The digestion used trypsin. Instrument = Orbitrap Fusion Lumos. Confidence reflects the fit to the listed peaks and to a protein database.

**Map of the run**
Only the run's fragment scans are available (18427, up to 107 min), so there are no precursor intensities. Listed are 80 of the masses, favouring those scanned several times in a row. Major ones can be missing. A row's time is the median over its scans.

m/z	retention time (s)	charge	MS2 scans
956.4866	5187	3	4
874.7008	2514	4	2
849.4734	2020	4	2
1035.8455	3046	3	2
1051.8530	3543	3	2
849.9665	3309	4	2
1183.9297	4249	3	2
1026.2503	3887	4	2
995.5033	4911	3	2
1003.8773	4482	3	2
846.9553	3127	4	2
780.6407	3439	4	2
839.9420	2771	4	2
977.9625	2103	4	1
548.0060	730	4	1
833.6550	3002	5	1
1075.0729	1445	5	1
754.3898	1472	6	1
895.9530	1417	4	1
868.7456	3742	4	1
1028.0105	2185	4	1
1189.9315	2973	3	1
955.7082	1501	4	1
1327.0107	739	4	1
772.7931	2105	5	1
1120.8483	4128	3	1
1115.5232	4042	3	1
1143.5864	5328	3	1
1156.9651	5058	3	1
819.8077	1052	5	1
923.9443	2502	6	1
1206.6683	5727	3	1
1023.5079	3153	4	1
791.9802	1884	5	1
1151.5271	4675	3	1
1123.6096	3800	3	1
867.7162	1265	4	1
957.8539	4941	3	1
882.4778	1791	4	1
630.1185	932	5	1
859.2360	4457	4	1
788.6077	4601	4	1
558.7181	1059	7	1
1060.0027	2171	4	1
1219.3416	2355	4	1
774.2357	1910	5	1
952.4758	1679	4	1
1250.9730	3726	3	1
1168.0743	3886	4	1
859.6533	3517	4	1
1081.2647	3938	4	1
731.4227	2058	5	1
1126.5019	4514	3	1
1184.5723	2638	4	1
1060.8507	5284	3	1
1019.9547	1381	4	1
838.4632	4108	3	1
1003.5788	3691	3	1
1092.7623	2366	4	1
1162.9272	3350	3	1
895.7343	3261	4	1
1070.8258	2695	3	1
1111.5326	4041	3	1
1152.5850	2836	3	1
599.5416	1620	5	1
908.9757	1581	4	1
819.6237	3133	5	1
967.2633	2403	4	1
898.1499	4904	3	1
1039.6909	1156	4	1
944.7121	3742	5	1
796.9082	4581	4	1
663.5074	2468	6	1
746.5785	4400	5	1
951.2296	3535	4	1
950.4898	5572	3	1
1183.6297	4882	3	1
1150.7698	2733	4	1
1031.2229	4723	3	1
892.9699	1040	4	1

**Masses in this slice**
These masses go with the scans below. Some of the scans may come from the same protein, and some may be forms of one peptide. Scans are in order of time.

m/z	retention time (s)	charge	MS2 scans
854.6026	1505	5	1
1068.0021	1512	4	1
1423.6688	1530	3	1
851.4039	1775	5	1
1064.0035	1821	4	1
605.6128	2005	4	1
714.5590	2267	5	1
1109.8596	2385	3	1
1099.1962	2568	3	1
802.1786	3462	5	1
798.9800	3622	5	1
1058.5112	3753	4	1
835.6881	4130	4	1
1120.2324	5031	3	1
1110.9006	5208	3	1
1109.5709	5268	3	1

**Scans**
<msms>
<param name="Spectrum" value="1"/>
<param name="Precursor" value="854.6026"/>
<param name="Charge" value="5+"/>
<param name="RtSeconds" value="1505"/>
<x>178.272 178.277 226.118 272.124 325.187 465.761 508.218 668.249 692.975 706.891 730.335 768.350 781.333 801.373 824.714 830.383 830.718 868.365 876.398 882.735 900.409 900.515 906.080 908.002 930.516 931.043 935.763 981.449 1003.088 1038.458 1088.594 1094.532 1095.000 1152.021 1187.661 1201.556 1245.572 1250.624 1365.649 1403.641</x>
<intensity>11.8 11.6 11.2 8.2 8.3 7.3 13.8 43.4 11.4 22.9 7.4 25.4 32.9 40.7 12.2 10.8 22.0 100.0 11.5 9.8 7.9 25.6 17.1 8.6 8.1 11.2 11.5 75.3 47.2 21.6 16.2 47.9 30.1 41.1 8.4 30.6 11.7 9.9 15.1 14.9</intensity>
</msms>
Peptide candidates: {"SVIHHLTAASSEM[Oxidation]DEEHGQLNVSSSAAVDGVIISLC[Carbamidomethyl]C[Carbamidomethyl]NSK": "90%"}
Identified fragments: int(VDG) = 272.124; b9++ = 465.761; y4 = 508.218; y5 = 668.249; b20+++ = 730.335; b21+++ = 768.350; y6 = 781.333; b22+++ = 801.373; b23+++ = 830.383; b23+++ M+1 = 830.718; y7 = 868.365; b9 = 930.516; b27+++ = 935.763; y8 = 981.449; b19++ = 1038.458; y9 = 1094.532; b20++ = 1095.000; b21++ = 1152.021; b22++ = 1201.556; y11 = 1250.624; y12 = 1365.649

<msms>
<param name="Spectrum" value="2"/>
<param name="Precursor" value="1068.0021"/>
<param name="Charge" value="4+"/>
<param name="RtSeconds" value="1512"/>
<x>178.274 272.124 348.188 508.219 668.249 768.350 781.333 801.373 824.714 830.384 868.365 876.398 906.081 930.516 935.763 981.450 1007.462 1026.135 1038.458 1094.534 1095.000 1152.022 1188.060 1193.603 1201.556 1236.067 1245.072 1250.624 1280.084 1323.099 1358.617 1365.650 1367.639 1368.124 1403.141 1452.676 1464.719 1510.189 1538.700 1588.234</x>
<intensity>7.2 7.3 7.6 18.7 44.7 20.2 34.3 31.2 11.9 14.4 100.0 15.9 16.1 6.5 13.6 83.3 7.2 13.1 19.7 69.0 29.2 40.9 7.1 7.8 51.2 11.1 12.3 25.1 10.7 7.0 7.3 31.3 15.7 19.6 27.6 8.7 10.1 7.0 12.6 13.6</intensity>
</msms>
Same neutral mass as scan 1, in a different charge state and at about the same time. The peaks in common include that scan's y4, y5, y6, y7, y8, y9, y11 and y12.
Peptide candidates: {"SVIHHLTAASSEM[Oxidation]DEEHGQLNVSSSAAVDGVIISLC[Carbamidomethyl]C[Carbamidomethyl]NSK": "90%"}
Identified fragments: int(VDG) = 272.124; y3 = 348.188; y4 = 508.219; y5 = 668.249; b21+++ = 768.350; y6 = 781.333; b22+++ = 801.373; b23+++ = 830.384; y7 = 868.365; b9 = 930.516; b27+++ = 935.763; y8 = 981.450; b30+++ = 1026.135; b19++ = 1038.458; y9 = 1094.534; b20++ = 1095.000; b21++ = 1152.022; y10 = 1193.603; b22++ = 1201.556; b23-H2O++ = 1236.067; b23++ = 1245.072; y11 = 1250.624; b24-NH3++ = 1280.084; b25-H2O++ = 1323.099; b26-H2O++ = 1358.617; y12 = 1365.650; b27++ = 1403.141; b28++ = 1452.676; y13 = 1464.719; b29++ = 1510.189; b30++ = 1538.700; b31++ = 1588.234

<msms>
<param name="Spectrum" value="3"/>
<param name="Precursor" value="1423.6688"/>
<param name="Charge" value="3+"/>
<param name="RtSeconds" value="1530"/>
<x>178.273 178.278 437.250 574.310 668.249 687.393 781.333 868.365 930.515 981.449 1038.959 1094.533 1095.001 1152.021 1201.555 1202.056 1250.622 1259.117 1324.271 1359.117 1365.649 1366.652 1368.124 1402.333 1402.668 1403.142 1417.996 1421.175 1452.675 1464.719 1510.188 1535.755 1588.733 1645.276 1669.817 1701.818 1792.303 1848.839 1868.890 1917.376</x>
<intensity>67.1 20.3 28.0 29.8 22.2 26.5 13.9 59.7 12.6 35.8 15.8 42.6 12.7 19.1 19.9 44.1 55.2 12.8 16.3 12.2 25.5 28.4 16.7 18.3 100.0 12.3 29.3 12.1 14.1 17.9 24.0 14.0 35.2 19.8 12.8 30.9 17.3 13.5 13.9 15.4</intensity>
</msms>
The same neutral mass as scan 2, at another charge and at about the same time. The peaks in common include that scan's y5, y6, y7, y8, y9, y11, y12 and y13.
Peptide candidates: {"SVIHHLTAASSEM[Oxidation]DEEHGQLNVSSSAAVDGVIISLC[Carbamidomethyl]C[Carbamidomethyl]NSK": "90%"}
Identified fragments: b4 = 437.250; b5 = 574.310; y5 = 668.249; b6 = 687.393; y6 = 781.333; y7 = 868.365; b9 = 930.515; y8 = 981.449; y9 = 1094.533; b20++ = 1095.001; b21++ = 1152.021; b22++ = 1201.555; b22++ M+1 = 1202.056; y11 = 1250.622; b26-NH3++ = 1359.117; y12 = 1365.649; y12 M+1 = 1366.652; prec-CH4SO+++ = 1402.333; b27++ = 1403.142; prec-NH3+++ = 1417.996; b28++ = 1452.675; y13 = 1464.719; b29++ = 1510.188; y14 = 1535.755

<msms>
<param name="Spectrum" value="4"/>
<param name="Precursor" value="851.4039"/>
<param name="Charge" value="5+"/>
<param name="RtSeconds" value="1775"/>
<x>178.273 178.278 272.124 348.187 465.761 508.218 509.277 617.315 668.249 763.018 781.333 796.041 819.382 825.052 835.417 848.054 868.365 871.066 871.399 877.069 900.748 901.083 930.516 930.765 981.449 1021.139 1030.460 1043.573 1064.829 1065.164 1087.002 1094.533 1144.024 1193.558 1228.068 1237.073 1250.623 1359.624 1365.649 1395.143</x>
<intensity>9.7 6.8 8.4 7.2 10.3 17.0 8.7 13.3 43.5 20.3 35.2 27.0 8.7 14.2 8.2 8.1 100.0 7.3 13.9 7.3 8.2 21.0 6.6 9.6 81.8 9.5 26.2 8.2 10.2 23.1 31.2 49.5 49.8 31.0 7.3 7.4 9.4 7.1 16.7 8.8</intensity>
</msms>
Compared with scan 1, the neutral mass is about 15.99 Da lighter. The peaks in common include that scan's y4, y5, y6, y7, y8, y9, y11 and y12. Moved by the same mass, divided by the ion's charge: scan 1's b19++ to 1030.460, b20++ to 1087.002, b21++ to 1144.024, b21+++ to 763.018, b22++ to 1193.558.
Peptide candidates: {"SVIHHLTAASSEMDEEHGQLNVSSSAAVDGVIISLC[Carbamidomethyl]C[Carbamidomethyl]NSK": "90%"}
Identified fragments: int(VDG) = 272.124; y3 = 348.187; b9++ = 465.761; y4 = 508.218; b10++ = 509.277; b12++ = 617.315; y5 = 668.249; b21+++ = 763.018; y6 = 781.333; b22+++ = 796.041; b23+++ = 825.052; y7 = 868.365; b9 = 930.516; y8 = 981.449; b19++ = 1030.460; b20++ = 1087.002; y9 = 1094.533; b21++ = 1144.024; b22++ = 1193.558; b23-H2O++ = 1228.068; b23++ = 1237.073; y11 = 1250.623; b26++ = 1359.624; y12 = 1365.649; b27++ = 1395.143

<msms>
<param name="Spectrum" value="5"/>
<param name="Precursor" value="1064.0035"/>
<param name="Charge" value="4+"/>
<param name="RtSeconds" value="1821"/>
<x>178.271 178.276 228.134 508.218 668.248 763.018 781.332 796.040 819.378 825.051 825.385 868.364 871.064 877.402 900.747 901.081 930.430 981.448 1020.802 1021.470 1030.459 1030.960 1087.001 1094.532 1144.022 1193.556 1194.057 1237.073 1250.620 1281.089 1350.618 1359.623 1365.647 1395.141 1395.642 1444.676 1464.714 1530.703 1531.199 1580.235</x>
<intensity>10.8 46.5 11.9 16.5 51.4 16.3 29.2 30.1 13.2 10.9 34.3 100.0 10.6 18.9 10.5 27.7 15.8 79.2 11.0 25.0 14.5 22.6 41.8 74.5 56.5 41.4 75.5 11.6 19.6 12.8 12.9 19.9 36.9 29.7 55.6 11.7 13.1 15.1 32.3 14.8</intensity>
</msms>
The same neutral mass as scan 4, at another charge. Shared peaks include scan 4's y4, y5, y6, y7, y8, y9, y11 and y12.
Peptide candidates: {"SVIHHLTAASSEMDEEHGQLNVSSSAAVDGVIISLC[Carbamidomethyl]C[Carbamidomethyl]NSK": "90%"}
Identified fragments: int(LN) = 228.134; y4 = 508.218; y5 = 668.248; b21+++ = 763.018; y6 = 781.332; b22+++ = 796.040; b23+++ = 825.051; y7 = 868.364; b27+++ = 930.430; y8 = 981.448; b30+++ = 1020.802; b19++ = 1030.459; b19++ M+1 = 1030.960; b20++ = 1087.001; y9 = 1094.532; b21++ = 1144.022; b22++ = 1193.556; b22++ M+1 = 1194.057; b23++ = 1237.073; y11 = 1250.620; b26-H2O++ = 1350.618; b26++ = 1359.623; y12 = 1365.647; b27++ = 1395.141; b27++ M+1 = 1395.642; b28++ = 1444.676; y13 = 1464.714; b30++ = 1530.703; b30++ M+1 = 1531.199; b31++ = 1580.235

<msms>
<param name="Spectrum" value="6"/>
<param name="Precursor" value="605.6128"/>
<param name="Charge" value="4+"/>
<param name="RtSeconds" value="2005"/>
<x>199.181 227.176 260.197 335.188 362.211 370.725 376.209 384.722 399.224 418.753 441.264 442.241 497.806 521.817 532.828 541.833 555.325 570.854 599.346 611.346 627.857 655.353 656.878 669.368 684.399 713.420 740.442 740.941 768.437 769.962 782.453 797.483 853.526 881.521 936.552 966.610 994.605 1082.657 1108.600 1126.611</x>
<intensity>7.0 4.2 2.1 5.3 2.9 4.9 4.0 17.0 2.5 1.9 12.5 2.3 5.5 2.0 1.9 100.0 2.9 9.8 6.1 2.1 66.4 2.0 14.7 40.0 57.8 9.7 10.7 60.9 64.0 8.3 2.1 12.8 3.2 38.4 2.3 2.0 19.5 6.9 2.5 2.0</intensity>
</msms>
Peptide candidates: {"[Acetyl]-LTALAPPALPGIPRQLPTAPARR": "60%"}
Identified fragments: y7-NH3++ = 376.209; y7++ = 384.722; b4 = 441.264; y7 = 768.437; y8 = 881.521

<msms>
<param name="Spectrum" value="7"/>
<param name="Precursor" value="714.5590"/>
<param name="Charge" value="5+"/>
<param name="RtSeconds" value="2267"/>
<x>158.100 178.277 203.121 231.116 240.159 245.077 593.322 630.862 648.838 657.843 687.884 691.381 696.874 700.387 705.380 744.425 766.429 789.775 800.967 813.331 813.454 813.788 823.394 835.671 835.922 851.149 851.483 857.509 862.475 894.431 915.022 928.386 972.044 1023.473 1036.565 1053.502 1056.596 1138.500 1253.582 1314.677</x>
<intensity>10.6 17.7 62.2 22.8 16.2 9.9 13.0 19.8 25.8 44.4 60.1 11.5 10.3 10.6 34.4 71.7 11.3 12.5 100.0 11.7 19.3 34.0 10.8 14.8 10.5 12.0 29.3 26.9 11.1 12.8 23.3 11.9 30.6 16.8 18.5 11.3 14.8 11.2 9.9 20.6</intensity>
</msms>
Peptide candidates: {"MVVLVHDSGDAEDEENDILLNGLSHQSHLILR": "90%"}
Identified fragments: a2 = 203.121; b2 = 231.116; int(ED) = 245.077; y11++ = 630.862; y12++ = 687.884; y18+++ = 691.381; y13++ = 744.425; y14++ = 800.967; y15++ = 857.509; y16++ = 915.022; b17++ = 928.386; y17++ = 972.044; y18++ = 1036.565; b10 = 1053.502; b12 = 1253.582

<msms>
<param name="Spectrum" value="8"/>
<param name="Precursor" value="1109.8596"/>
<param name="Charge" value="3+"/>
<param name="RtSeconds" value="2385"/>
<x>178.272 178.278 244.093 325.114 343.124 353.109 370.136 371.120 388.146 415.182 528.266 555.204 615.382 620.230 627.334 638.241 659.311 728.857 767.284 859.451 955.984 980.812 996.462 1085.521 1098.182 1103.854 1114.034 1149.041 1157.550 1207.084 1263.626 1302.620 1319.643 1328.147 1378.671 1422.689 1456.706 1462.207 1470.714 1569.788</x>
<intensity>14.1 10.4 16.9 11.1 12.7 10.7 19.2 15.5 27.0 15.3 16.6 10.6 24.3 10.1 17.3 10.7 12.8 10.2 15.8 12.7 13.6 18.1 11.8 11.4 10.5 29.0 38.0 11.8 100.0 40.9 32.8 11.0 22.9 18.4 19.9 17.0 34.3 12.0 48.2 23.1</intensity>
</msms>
Peptide candidates: {"QDGSPSTELVSGGSDNQVIHW[Dioxidation]EIEDNQLLK": "85%"}
Identified fragments: b2 = 244.093; b4-H2O = 370.136; b4-NH3 = 371.120; b4 = 388.146; int(PSTE) = 415.182; int(PSTEL) = 528.266; b6-NH3 = 555.204; y5 = 615.382; int(PSTELV) = 627.334; y11++ = 728.857; y7 = 859.451; y15++ = 955.984; b10-H2O = 996.462; y18++ = 1085.521; prec-H2O+++ = 1103.854; y19++ = 1114.034; y20-NH3++ = 1149.041; y20++ = 1157.550; y21++ = 1207.084; y22++ = 1263.626; y10-NH3 = 1302.620; y10 = 1319.643; y23++ = 1328.147; y24++ = 1378.671; y11 = 1456.706; y26-NH3++ = 1462.207; y26++ = 1470.714; y12 = 1569.788

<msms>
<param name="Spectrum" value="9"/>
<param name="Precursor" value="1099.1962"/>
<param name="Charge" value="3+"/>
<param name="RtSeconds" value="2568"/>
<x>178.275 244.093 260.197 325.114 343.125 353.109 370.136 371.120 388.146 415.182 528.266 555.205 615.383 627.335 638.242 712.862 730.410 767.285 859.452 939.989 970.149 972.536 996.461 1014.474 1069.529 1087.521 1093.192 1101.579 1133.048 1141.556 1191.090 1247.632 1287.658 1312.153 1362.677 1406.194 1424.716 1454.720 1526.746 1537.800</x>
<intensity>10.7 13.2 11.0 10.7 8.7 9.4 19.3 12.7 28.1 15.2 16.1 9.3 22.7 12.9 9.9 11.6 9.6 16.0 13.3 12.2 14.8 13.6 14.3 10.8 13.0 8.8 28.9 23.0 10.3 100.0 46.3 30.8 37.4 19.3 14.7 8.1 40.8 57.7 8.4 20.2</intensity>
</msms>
Relative to scan 8, this peptide measures about 31.99 Da lighter. Recurring here: scan 8's b2, b4, y5 and y7. Shifted by that mass, divided by the ion's charge: scan 8's y10 to 1287.658, y11 to 1424.716, y11++ to 712.862, y12 to 1537.800, y15++ to 939.989.
Peptide candidates: {"QDGSPSTELVSGGSDNQVIHWEIEDNQLLK": "99%"}
Identified fragments: b2 = 244.093; y2 = 260.197; b4-H2O = 370.136; b4-NH3 = 371.120; b4 = 388.146; int(PSTE) = 415.182; int(PSTEL) = 528.266; b6-NH3 = 555.205; y5 = 615.383; int(PSTELV) = 627.335; y11++ = 712.862; y6 = 730.410; y7 = 859.452; y15++ = 939.989; y8 = 972.536; b10-H2O = 996.461; b10 = 1014.474; y18++ = 1069.529; prec-H2O+++ = 1093.192; y9 = 1101.579; y20-NH3++ = 1133.048; y20++ = 1141.556; y21++ = 1191.090; y22++ = 1247.632; y10 = 1287.658; y23++ = 1312.153; y24++ = 1362.677; y25++ = 1406.194; y11 = 1424.716; y26++ = 1454.720; y28++ = 1526.746; y12 = 1537.800

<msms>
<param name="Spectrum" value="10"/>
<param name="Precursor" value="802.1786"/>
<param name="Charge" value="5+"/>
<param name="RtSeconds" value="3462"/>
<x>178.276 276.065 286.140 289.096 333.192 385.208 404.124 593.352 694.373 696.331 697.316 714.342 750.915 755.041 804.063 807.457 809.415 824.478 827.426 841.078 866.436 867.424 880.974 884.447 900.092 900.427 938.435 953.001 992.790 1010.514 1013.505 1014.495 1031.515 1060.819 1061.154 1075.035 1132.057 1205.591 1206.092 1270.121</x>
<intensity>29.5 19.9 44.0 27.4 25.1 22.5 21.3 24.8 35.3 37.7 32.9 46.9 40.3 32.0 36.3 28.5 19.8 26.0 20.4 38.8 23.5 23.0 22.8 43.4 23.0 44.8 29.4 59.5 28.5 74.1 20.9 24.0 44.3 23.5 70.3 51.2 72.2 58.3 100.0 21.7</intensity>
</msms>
Peptide candidates: {"VGEVGGNTLGFYDC[Carbamidomethyl]QFNEDGSM[Oxidation]IIAHAFHGALHLWK": "98%"}
Identified fragments: int(DC[Carbamidomethyl]) = 276.065; b3 = 286.140; int(C[Carbamidomethyl]Q) = 289.096; y2 = 333.192; b4 = 385.208; int(DC[Carbamidomethyl]Q) = 404.124; y12++ = 694.373; b8-H2O = 696.331; b8-NH3 = 697.316; b8 = 714.342; y13++ = 750.915; y20+++ = 755.041; y21+++ = 804.063; y14++ = 807.457; b9-H2O = 809.415; y7 = 824.478; b9 = 827.426; b10-H2O = 866.436; b10-NH3 = 867.424; y15++ = 880.974; b10 = 884.447; y23+++ = 900.092; y23+++ M+1 = 900.427; y24+++ = 938.435; y17++ = 953.001; y25+++ = 992.790; y18++ = 1010.514; b11-H2O = 1013.505; b11-NH3 = 1014.495; b11 = 1031.515; y27+++ = 1060.819; y27+++ M+1 = 1061.154; y19++ = 1075.035; y20++ = 1132.057; y21++ = 1205.591; y21++ M+1 = 1206.092

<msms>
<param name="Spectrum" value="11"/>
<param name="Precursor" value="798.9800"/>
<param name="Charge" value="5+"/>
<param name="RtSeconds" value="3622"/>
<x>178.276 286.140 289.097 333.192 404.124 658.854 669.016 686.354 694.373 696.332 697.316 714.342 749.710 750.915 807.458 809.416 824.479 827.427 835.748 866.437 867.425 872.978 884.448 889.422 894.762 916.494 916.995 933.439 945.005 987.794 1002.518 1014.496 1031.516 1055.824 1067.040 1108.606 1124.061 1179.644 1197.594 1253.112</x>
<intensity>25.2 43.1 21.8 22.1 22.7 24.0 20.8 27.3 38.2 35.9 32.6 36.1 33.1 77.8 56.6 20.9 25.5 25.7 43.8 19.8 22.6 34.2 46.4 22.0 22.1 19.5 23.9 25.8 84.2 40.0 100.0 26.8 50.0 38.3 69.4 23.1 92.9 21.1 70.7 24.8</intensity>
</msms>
Relative to scan 10, the neutral mass is about 15.99 Da lighter. Shared peaks include scan 10's b9, b10, b11, y2, y7, y12++, y13++ and y14++. Moved by the same mass, divided by the ion's charge: that scan's y15++ to 872.978, y17++ to 945.005, y18++ to 1002.518, y19++ to 1067.040, y20++ to 1124.061.
Peptide candidates: {"VGEVGGNTLGFYDC[Carbamidomethyl]QFNEDGSMIIAHAFHGALHLWK": "99%"}
Identified fragments: b3 = 286.140; int(C[Carbamidomethyl]Q) = 289.097; y2 = 333.192; int(DC[Carbamidomethyl]Q) = 404.124; y11++ = 658.854; y12++ = 694.373; b8-H2O = 696.332; b8-NH3 = 697.316; b8 = 714.342; y20+++ = 749.710; y13++ = 750.915; y14++ = 807.458; b9-H2O = 809.416; y7 = 824.479; b9 = 827.427; b10-H2O = 866.437; b10-NH3 = 867.425; y15++ = 872.978; b10 = 884.448; y23+++ = 894.762; y16++ = 916.494; y16++ M+1 = 916.995; y17++ = 945.005; y18++ = 1002.518; b11-NH3 = 1014.496; b11 = 1031.516; y19++ = 1067.040; y9 = 1108.606; y20++ = 1124.061; y10 = 1179.644; y21++ = 1197.594; y22-NH3++ = 1253.112

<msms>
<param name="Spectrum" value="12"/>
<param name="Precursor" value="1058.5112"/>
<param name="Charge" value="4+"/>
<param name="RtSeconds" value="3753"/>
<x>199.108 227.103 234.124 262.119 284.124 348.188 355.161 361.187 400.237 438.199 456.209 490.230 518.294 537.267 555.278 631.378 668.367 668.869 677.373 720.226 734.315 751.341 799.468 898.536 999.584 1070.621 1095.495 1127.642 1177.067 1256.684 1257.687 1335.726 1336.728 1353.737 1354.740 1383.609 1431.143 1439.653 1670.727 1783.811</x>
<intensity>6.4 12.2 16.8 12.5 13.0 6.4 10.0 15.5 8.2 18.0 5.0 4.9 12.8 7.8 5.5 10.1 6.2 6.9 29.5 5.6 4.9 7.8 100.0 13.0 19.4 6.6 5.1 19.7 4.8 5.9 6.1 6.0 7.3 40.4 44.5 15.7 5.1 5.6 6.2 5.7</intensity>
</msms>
Peptide candidates: {"NFVENFC[Carbamidomethyl]AITGQSLNHVLC[Carbamidomethyl]NQDSDLPEGATVPALGLSNK at M+1": "80%"}
Identified fragments: int(PE-CO) = 199.108; int(PE) = 227.103; a2 = 234.124; b2 = 262.119; int(PEG) = 284.124; y3 = 348.188; int(PEGA) = 355.161; b3 = 361.187; y8++ = 400.237; int(PEGAT) = 456.209; b4 = 490.230; y5 = 518.294; int(PEGATV) = 555.278; y6 = 631.378; y14-H2O++ = 668.367; y14-H2O++ M+1 = 668.869; y14++ = 677.373; b6-NH3 = 734.315; b6 = 751.341; y8 = 799.468; y9 = 898.536; y10 = 999.584; y11 = 1070.621; b9 = 1095.495; y12 = 1127.642; y13 = 1256.684; y13 M+1 = 1257.687; y14-H2O = 1335.726; y14-H2O M+1 = 1336.728; y14 = 1353.737; y14 M+1 = 1354.740

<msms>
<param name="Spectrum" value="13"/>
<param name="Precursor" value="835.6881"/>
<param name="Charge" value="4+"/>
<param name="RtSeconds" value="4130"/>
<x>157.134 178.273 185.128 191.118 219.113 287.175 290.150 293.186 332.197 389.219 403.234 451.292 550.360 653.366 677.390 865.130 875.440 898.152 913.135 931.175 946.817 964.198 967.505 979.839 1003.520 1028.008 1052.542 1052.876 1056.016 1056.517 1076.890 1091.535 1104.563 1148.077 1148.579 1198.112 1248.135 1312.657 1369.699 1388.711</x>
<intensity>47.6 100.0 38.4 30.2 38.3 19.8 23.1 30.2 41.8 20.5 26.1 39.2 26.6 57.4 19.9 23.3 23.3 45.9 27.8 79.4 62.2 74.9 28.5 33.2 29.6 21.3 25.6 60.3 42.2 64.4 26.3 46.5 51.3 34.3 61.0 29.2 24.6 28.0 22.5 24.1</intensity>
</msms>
Peptide candidates: {"IAFAVTLETVLAGHENWVNAVHWQPVFYK": "99%"}
Identified fragments: a2 = 157.134; b2 = 185.128; int(AF-CO) = 191.118; int(AF) = 219.113; int(AFA) = 290.150; b3 = 332.197; int(AFAV) = 389.219; b4 = 403.234; y5 = 653.366; y22+++ = 875.440; y23+++ = 913.135; y24+++ = 946.817; y7 = 967.505; y25+++ = 979.839; y26+++ = 1003.520; y27+++ = 1052.542; y27+++ M+1 = 1052.876; y17++ = 1056.016; y17++ M+1 = 1056.517; y18++ = 1091.535; y8 = 1104.563; y19++ = 1148.077; y19++ M+1 = 1148.579; y21++ = 1248.135; y22++ = 1312.657; y11 = 1388.711

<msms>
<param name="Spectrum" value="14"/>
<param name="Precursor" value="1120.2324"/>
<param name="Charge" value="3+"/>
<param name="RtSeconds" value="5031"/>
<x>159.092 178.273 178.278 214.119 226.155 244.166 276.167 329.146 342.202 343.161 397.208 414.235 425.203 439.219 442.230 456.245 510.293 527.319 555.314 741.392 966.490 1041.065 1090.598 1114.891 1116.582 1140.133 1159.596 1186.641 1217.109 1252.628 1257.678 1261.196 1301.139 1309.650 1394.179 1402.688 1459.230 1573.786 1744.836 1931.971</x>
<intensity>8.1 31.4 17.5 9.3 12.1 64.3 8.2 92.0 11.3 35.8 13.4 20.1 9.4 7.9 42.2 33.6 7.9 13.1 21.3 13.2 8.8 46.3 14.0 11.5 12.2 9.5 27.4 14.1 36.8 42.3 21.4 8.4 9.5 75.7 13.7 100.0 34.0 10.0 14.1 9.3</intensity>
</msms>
Peptide candidates: {"VNDLLWNADSSVLAVW[Dioxidation]LEDLQREESSIPK": "35%"}
Identified fragments: imm. W = 159.092; b2 = 214.119; y2-H2O = 226.155; y2 = 244.166; b3 = 329.146; int(DLL) = 342.202; int(NDL) = 343.161; a4 = 414.235; b4-NH3 = 425.203; b4 = 442.230; int(NDLL) = 456.245; a5 = 527.319; b5 = 555.314; b6 = 741.392; y16++ = 966.490; y20++ = 1159.596; y10 = 1186.641; y21++ = 1217.109; y22++ = 1252.628; y23-NH3++ = 1301.139; y23++ = 1309.650; y24-NH3++ = 1394.179; y24++ = 1402.688; y25++ = 1459.230; y14-NH3 = 1744.836; y16 = 1931.971

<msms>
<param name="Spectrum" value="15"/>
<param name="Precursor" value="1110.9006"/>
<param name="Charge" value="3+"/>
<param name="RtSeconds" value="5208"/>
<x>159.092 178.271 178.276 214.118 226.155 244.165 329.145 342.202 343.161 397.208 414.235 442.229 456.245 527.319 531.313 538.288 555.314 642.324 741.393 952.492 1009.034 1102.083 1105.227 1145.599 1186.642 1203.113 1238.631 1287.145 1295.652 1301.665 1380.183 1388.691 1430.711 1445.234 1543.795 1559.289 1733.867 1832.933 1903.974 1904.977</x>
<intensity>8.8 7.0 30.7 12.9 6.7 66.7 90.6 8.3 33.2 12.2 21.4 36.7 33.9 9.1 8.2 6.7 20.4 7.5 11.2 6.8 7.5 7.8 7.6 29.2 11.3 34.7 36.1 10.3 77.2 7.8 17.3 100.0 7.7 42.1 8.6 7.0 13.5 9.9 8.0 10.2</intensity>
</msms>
Peptide candidates: {"VNDLLWNADSSVLAVW[Trp->Kynurenin]LEDLQREESSIPK": "90%"}
Identified fragments: imm. W = 159.092; b2 = 214.118; y2-H2O = 226.155; y2 = 244.165; b3 = 329.145; int(DLL) = 342.202; int(NDL) = 343.161; a4 = 414.235; b4 = 442.229; int(NDLL) = 456.245; a5 = 527.319; y5 = 531.313; b5-NH3 = 538.288; b5 = 555.314; b6 = 741.393; y16++ = 952.492; y17++ = 1009.034; y19++ = 1102.083; prec-NH3+++ = 1105.227; y20++ = 1145.599; y10 = 1186.642; y21++ = 1203.113; y22++ = 1238.631; y23-NH3++ = 1287.145; y23++ = 1295.652; y11 = 1301.665; y24-NH3++ = 1380.183; y24++ = 1388.691; y12 = 1430.711; y25++ = 1445.234; y13 = 1543.795; y27++ = 1559.289; y14 = 1733.867; y15 = 1832.933; y16 = 1903.974; y16 M+1 = 1904.977

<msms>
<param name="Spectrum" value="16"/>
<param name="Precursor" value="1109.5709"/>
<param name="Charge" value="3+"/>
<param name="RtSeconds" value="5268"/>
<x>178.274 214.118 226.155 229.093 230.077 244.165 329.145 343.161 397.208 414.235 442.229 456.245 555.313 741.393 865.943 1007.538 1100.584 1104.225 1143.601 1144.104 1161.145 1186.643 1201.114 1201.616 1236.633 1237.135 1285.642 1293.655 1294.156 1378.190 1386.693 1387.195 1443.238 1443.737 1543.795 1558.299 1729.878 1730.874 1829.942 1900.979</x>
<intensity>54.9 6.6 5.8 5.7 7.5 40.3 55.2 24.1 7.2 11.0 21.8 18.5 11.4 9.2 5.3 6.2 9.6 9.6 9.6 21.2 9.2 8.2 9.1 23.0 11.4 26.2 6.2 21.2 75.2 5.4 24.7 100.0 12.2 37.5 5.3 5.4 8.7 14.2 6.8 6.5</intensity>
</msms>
Compared with scan 15, the neutral mass is about 3.99 Da lighter. Recurring here: scan 15's b2, b3, b4, b5, b6, y2, y10 and y13. Shifted by that mass, divided by the ion's charge: that scan's y14 to 1729.878, y20++ to 1143.601, y21++ to 1201.114, y22++ to 1236.633, y23++ to 1293.655.
Peptide candidates: {"VNDLLWNADSSVLAVWLEDLQREESSIPK": "90%"}
Identified fragments: b2 = 214.118; y2-H2O = 226.155; y2 = 244.165; b3 = 329.145; int(NDL) = 343.161; a4 = 414.235; b4 = 442.229; int(NDLL) = 456.245; b5 = 555.313; b6 = 741.393; y20++ = 1143.601; y20++ M+1 = 1144.104; y10 = 1186.643; y21++ = 1201.114; y21++ M+1 = 1201.616; y22++ = 1236.633; y22++ M+1 = 1237.135; y23++ = 1293.655; y24-NH3++ = 1378.190; y24++ = 1386.693; y25++ = 1443.238; y25++ M+1 = 1443.737; y13 = 1543.795; y14 = 1729.878; y14 M+1 = 1730.874

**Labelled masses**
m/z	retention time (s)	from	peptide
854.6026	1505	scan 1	SVIHHLTAASSEM[Oxidation]DEEHGQLNVSSSAAVDGVIISLC[Carbamidomethyl]C[Carbamidomethyl]NSK
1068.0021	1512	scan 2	SVIHHLTAASSEM[Oxidation]DEEHGQLNVSSSAAVDGVIISLC[Carbamidomethyl]C[Carbamidomethyl]NSK
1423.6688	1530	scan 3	SVIHHLTAASSEM[Oxidation]DEEHGQLNVSSSAAVDGVIISLC[Carbamidomethyl]C[Carbamidomethyl]NSK
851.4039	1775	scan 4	SVIHHLTAASSEMDEEHGQLNVSSSAAVDGVIISLC[Carbamidomethyl]C[Carbamidomethyl]NSK
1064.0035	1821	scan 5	SVIHHLTAASSEMDEEHGQLNVSSSAAVDGVIISLC[Carbamidomethyl]C[Carbamidomethyl]NSK
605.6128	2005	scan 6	[Acetyl]-LTALAPPALPGIPRQLPTAPARR (uncertain)
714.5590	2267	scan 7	MVVLVHDSGDAEDEENDILLNGLSHQSHLILR
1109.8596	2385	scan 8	QDGSPSTELVSGGSDNQVIHW[Dioxidation]EIEDNQLLK
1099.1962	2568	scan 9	QDGSPSTELVSGGSDNQVIHWEIEDNQLLK
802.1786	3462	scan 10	VGEVGGNTLGFYDC[Carbamidomethyl]QFNEDGSM[Oxidation]IIAHAFHGALHLWK
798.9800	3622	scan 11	VGEVGGNTLGFYDC[Carbamidomethyl]QFNEDGSMIIAHAFHGALHLWK
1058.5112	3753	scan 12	NFVENFC[Carbamidomethyl]AITGQSLNHVLC[Carbamidomethyl]NQDSDLPEGATVPALGLSNK at M+1 (uncertain)
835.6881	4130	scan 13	IAFAVTLETVLAGHENWVNAVHWQPVFYK
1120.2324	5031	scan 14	VNDLLWNADSSVLAVW[Dioxidation]LEDLQREESSIPK (only a guess)
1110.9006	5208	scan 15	VNDLLWNADSSVLAVW[Trp->Kynurenin]LEDLQREESSIPK
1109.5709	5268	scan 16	VNDLLWNADSSVLAVWLEDLQREESSIPK